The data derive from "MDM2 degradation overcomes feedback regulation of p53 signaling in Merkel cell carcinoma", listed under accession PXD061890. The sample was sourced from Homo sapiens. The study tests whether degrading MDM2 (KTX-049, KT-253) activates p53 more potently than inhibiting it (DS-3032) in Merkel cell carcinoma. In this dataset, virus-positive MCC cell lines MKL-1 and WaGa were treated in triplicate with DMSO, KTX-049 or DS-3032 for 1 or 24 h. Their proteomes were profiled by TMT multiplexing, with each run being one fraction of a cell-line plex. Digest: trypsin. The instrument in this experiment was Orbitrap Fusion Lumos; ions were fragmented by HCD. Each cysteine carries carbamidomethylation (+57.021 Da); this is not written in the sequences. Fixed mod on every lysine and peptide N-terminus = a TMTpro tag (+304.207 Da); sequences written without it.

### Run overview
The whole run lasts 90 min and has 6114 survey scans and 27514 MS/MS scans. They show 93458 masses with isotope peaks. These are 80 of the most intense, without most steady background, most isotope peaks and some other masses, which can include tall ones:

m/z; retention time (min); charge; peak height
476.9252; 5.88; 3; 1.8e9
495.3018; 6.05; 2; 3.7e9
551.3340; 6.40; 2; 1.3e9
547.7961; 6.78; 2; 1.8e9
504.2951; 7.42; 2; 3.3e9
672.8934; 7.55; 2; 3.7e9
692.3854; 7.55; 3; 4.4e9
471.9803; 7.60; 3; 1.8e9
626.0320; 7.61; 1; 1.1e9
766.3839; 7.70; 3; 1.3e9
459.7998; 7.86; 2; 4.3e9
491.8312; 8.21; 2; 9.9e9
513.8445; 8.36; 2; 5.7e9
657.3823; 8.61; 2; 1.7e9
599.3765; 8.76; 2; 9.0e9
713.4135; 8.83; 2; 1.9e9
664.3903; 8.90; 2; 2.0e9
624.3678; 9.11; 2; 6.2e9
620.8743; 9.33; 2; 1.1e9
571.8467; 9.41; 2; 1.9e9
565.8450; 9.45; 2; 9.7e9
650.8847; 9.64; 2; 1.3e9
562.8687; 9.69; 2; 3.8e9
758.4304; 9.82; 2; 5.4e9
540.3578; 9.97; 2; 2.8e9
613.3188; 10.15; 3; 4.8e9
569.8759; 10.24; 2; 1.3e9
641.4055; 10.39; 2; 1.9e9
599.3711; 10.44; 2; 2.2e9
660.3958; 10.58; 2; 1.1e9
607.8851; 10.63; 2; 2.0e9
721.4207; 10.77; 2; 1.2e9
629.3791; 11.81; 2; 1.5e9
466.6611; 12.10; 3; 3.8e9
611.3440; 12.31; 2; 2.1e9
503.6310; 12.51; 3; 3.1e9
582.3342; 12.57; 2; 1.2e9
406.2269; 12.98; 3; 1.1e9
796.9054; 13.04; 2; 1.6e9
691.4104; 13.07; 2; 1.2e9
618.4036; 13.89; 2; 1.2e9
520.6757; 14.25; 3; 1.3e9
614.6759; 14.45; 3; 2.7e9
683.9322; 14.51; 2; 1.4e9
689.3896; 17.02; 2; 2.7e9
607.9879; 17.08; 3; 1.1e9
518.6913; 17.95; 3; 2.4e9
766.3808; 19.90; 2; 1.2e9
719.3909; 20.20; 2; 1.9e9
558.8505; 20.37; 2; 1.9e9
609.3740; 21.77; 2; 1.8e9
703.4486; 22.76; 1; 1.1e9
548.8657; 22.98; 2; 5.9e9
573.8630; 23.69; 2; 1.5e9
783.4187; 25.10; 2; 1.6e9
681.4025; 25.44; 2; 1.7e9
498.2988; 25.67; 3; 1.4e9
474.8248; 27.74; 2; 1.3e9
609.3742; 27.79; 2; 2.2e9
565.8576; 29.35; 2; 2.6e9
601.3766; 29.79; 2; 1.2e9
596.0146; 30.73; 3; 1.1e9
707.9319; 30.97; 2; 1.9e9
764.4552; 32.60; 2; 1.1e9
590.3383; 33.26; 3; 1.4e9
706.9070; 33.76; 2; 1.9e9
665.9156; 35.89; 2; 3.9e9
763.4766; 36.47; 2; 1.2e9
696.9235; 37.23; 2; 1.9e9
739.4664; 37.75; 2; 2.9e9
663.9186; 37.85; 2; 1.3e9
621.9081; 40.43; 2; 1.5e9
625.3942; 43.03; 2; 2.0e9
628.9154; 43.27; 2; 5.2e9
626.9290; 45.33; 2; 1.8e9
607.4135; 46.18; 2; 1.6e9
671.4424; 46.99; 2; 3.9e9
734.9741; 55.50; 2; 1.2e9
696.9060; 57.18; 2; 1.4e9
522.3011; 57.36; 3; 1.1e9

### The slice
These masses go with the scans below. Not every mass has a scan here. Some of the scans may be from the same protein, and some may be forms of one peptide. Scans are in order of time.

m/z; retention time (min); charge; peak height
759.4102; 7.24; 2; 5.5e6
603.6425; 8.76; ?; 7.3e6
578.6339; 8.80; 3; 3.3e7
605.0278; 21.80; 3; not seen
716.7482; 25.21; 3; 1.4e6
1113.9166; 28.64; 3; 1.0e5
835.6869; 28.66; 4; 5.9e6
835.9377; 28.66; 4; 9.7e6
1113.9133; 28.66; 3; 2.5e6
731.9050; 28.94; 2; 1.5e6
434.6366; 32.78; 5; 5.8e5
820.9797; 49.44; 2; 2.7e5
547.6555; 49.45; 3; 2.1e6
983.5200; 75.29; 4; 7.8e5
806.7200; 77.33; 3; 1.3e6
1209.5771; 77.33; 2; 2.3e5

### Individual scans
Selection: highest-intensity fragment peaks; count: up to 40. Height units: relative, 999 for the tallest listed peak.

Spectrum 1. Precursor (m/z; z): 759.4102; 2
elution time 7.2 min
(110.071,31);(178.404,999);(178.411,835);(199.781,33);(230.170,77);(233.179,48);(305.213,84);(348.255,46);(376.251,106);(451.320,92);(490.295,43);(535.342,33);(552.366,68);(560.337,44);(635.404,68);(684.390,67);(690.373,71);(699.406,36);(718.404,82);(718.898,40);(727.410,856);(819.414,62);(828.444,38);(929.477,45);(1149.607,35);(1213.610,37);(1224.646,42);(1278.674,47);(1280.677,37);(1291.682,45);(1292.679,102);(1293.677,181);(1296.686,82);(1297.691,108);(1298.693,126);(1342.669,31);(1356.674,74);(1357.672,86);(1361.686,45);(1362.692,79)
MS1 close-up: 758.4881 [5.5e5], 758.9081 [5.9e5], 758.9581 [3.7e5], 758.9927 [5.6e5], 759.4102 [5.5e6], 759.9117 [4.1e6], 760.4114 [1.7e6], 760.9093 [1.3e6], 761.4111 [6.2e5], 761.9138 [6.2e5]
Shortlist:
* ANAEEM(+15.99)TK: strong
Peak assignments:
305.213 cleaved tag
348.255 a1
376.251 b1
451.320 y1
490.295 b2
535.342 y2-17
552.366 y2
635.404 y3-64
690.373 b4
699.406 y3
727.410 precursor-64^2+
819.414 b5
828.444 y4

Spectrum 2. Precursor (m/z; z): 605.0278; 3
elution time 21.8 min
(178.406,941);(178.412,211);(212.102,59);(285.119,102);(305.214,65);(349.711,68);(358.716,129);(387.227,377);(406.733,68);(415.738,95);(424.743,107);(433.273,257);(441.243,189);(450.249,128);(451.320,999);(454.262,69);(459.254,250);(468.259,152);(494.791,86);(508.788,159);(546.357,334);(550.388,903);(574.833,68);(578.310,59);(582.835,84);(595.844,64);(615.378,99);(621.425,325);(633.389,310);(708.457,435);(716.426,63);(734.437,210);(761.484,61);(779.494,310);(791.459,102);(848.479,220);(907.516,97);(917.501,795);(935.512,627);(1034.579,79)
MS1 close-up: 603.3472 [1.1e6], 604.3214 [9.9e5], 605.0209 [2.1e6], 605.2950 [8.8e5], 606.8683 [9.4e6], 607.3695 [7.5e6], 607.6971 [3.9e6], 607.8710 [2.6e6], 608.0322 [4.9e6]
Shortlist:
* QLSTGGSVASAVK: very strong
Peak assignments:
305.214 cleaved tag
433.273 b1
451.320 y1
546.357 b2
550.388 y2
615.378 b3-18
621.425 y3
633.389 b3
708.457 y4
716.426 b4-18
734.437 b4
761.484 y5-18
779.494 y5
791.459 b5
848.479 b6
907.516 a7
917.501 b7-18
935.512 b7
1034.579 b8

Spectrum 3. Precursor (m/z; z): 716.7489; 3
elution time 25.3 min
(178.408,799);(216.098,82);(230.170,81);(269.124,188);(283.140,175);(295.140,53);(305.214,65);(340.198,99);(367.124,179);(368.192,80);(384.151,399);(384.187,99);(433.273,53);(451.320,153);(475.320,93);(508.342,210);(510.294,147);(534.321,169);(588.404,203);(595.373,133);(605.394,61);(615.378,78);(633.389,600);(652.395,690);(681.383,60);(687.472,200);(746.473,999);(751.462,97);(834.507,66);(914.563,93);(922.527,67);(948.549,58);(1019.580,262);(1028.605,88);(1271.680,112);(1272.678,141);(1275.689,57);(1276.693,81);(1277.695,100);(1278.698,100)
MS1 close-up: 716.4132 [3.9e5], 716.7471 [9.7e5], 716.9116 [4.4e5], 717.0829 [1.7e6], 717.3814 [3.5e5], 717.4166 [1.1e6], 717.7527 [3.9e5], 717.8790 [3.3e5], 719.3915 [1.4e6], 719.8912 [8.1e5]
Shortlist:
* GATVLPANTPGNVGSGK: very strong
Peak assignments:
216.098 internal NT
269.124 internal PGN
283.140 internal PAN
305.214 cleaved tag
368.192 internal PGNV
384.187 internal PANT
433.273 b2
451.320 y1
508.342 y2
510.294 y8^2+
534.321 b3
595.373 y3
605.394 a4
615.378 b4-18
633.389 b4
652.395 y4
746.473 b5
751.462 y5
914.563 b7
922.527 y7
1019.580 y8
1028.605 b8

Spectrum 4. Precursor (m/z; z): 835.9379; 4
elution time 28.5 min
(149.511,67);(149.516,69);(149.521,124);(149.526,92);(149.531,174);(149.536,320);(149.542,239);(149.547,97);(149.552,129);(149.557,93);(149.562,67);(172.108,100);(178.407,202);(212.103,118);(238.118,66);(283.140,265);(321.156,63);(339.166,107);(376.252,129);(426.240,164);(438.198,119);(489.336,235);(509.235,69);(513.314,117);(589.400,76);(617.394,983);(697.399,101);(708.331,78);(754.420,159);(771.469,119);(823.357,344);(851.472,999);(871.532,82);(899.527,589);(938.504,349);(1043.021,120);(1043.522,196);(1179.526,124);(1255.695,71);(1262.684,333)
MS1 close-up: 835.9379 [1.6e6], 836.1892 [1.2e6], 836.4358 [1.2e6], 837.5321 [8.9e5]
Shortlist:
* ALQPGQPGTTPPQDAAQDPNLSPGPSPAVAR picked at isotope +1: strong
Peak assignments:
212.103 internal PN
283.140 internal QPG
339.166 internal SPGP
376.252 b1
426.240 y9^2+
438.198 internal PPQD
489.336 b2
509.235 internal PPQDA
513.314 y5
589.400 a3
617.394 b3
697.399 y7
754.420 y8
771.469 b5
851.472 y9
871.532 a6
899.527 b6
938.504 y10
1043.021 y21^2+
1043.522 y21^2+ 13C
1255.695 b10
1262.684 y13

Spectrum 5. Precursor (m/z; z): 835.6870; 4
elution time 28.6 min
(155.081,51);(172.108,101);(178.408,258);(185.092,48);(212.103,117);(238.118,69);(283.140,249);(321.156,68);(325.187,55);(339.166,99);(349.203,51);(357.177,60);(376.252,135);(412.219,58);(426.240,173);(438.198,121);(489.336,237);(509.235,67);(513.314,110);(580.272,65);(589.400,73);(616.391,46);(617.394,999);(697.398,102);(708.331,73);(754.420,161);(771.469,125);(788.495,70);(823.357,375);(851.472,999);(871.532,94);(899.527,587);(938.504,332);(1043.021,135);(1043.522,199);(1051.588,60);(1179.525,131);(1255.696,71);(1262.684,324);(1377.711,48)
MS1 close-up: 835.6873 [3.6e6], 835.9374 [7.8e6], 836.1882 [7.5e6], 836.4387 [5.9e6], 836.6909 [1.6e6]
Shortlist:
* ALQPGQPGTTPPQDAAQDPNLSPGPSPAVAR: strong
Peak assignments:
155.081 internal PG
185.092 internal SP
212.103 internal PN
283.140 internal QPG
325.187 internal PNL
339.166 internal SPGP
349.203 y7^2+
357.177 internal PGTT
376.252 b1
412.219 internal PNLS
426.240 y9^2+
438.198 internal PPQD
489.336 b2
509.235 internal PPQDA
513.314 y5
580.272 internal PPQDAA
589.400 a3
617.394 b3
697.398 y7
754.420 y8
771.469 b5
851.472 y9
871.532 a6
899.527 b6
938.504 y10
1043.021 y21^2+
1043.522 y21^2+ 13C
1051.588 y11
1255.696 b10
1262.684 y13
1377.711 y14

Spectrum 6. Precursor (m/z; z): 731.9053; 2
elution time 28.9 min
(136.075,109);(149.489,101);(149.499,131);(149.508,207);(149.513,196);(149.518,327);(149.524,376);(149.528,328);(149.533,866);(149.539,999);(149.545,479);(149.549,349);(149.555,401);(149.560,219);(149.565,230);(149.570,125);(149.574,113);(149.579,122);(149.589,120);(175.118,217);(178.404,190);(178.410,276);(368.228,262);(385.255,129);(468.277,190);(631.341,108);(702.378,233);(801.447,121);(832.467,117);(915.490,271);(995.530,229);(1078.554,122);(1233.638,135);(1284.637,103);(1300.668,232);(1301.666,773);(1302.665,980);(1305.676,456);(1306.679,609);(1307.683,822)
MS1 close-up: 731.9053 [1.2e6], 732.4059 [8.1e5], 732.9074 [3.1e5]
Shortlist:
* YYAVNYPLR: very strong
Peak assignments:
136.075 imm. Y
175.118 y1
368.228 y3-17
385.255 y3
468.277 b1
631.341 b2
702.378 b3
801.447 b4
832.467 y7
915.490 b5
995.530 y8
1078.554 b6

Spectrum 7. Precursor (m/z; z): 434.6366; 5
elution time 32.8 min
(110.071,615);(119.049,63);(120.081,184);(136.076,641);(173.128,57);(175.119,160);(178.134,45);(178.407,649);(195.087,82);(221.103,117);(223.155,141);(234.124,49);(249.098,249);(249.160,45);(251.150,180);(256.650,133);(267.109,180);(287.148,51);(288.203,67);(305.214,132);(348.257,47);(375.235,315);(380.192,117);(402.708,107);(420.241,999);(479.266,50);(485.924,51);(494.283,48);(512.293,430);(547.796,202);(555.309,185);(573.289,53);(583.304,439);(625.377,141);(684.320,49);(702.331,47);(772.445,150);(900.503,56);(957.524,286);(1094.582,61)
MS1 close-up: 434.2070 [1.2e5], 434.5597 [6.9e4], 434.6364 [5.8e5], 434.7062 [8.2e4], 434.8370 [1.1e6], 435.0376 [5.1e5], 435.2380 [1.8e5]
Shortlist:
* DYIEHLHGQFLHSLR: very strong
Peak assignments:
110.071 imm. H
120.081 imm. F
136.076 imm. Y
175.119 y1
195.087 internal HG
223.155 internal HL-28
249.098 internal EH-18
251.150 internal HL
256.650 y4^2+
267.109 internal EH
288.203 y2
305.214 cleaved tag
375.235 y3
380.192 internal IEH
420.241 b1
479.266 y8^2+
494.283 y4-18
512.293 y4
547.796 y9^2+
555.309 a2
583.304 b2
625.377 y5
772.445 y6
900.503 y7
957.524 y8
1094.582 y9

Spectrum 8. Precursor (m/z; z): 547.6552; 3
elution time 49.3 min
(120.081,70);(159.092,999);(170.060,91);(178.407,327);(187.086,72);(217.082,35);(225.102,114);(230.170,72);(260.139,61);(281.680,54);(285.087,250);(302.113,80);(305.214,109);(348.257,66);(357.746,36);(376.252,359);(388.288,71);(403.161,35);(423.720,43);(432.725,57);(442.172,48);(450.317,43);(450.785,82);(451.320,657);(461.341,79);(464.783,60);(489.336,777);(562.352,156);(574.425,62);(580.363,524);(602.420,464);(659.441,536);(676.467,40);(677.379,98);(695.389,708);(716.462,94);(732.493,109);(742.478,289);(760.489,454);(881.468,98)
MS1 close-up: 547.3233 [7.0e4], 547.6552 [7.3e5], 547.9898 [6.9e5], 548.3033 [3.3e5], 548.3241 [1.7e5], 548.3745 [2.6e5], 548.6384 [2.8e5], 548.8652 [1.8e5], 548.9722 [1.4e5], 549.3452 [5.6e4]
Shortlist:
* ALLGTWDEK: very strong
Peak assignments:
159.092 imm. W
281.680 y2-18^2+
302.113 internal WD
305.214 cleaved tag
348.257 a1
376.252 b1
403.161 internal TWD
432.725 y4-17^2+
451.320 y1
461.341 a2
489.336 b2
562.352 y2-18
574.425 a3
580.363 y2
602.420 b3
659.441 b4
677.379 y3-18
695.389 y3
732.493 a5
742.478 b5-18
760.489 b5
881.468 y4

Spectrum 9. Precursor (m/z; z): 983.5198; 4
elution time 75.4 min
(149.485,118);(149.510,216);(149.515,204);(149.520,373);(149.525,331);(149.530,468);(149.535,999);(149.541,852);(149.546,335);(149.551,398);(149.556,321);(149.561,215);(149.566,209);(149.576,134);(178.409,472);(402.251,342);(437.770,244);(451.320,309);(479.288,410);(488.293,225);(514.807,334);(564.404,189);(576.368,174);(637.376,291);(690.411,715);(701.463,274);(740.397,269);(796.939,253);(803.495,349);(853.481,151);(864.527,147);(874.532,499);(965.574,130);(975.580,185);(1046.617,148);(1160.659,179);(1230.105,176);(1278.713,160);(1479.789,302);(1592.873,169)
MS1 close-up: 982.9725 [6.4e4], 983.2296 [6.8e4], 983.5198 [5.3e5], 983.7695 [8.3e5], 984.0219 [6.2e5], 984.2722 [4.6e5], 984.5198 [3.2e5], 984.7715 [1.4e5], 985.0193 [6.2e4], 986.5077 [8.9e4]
Shortlist:
* GTINLATANITVEDSCNFIISNGGAQTYHLK: very strong
Peak assignments:
451.320 y1
564.404 y2
576.368 b3
690.411 b4
701.463 y3
740.397 y11^2+
796.939 y12^2+
803.495 b5
853.481 y13^2+
864.527 y4
874.532 b6
965.574 y5
975.580 b7
1046.617 b8
1160.659 b9
1278.713 y9
1479.789 y11
1592.873 y12

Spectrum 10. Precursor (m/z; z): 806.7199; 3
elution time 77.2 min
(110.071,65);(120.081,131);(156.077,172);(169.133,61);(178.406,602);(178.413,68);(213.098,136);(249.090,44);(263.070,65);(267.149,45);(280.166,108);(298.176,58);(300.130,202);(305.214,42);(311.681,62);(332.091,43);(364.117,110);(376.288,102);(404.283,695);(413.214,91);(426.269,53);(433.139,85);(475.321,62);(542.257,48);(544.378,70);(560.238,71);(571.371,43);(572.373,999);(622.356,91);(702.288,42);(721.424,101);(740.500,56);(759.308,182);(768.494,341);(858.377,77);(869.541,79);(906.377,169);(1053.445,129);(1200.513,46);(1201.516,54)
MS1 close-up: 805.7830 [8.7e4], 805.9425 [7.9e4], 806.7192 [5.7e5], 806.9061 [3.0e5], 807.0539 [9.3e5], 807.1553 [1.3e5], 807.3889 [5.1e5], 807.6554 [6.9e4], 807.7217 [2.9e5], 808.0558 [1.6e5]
Shortlist:
* VPAPVTM(+15.99)DSFFFGCELSGH: very strong
Peak assignments:
110.071 imm. H
120.081 imm. F
156.077 y1
213.098 y2
249.090 internal TM(+15.99)
263.070 internal M(+15.99)D
280.166 internal PVT-18
298.176 internal PVT
300.130 y3
305.214 cleaved tag
364.117 internal TM(+15.99)D
376.288 a1
404.283 b1
413.214 y4
542.257 y5
544.378 a3
560.238 internal PVTM(+15.99)D
572.373 b3
702.288 y6
740.500 a5
759.308 y7
768.494 b5
869.541 b6
906.377 y8
1053.445 y9
1200.513 y10
1201.516 y10 13C

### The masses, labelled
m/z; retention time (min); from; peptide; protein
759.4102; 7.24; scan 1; ANAEEM(+15.99)TK; HDAC1
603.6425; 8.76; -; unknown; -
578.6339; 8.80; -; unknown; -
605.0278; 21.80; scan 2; QLSTGGSVASAVK; HDAC1
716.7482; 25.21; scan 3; GATVLPANTPGNVGSGK; OSBP
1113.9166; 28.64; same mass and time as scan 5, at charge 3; ALQPGQPGTTPPQDAAQDPNLSPGPSPAVAR; HSD11B2
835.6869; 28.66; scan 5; ALQPGQPGTTPPQDAAQDPNLSPGPSPAVAR; HSD11B2
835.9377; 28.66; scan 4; ALQPGQPGTTPPQDAAQDPNLSPGPSPAVAR picked at isotope +1; HSD11B2
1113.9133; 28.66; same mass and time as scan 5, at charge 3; ALQPGQPGTTPPQDAAQDPNLSPGPSPAVAR; HSD11B2
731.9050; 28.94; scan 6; YYAVNYPLR; HDAC1
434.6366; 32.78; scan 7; DYIEHLHGQFLHSLR; HSD11B2
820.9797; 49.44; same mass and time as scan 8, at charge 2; ALLGTWDEK; OSBP
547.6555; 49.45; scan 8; ALLGTWDEK; OSBP
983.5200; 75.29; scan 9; GTINLATANITVEDSCNFIISNGGAQTYHLK; OSBP
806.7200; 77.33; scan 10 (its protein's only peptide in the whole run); VPAPVTM(+15.99)DSFFFGCELSGH; NPM3 (rests on one peptide)
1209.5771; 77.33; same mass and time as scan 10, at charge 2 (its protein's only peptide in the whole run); VPAPVTM(+15.99)DSFFFGCELSGH; NPM3 (rests on one peptide)

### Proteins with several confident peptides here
- Scans 1, 2 and 6: 3 peptides of Histone deacetylase 1 (HDAC1, Q13547). These scans cover residues 59-66, 111-123 and 221-229 of its 482 residues.
- Scans 3, 8 and 9: 3 peptides of Oxysterol-binding protein 1 (OSBP, P22059). These scans cover residues 132-162, 324-340 and 641-649 of its 807 residues.
- Scans 4, 5 and 7: 2 peptides of 11-beta-hydroxysteroid dehydrogenase type 2 (HSD11B2, P80365). These scans cover residues 298-312 and 375-405 of its 405 residues.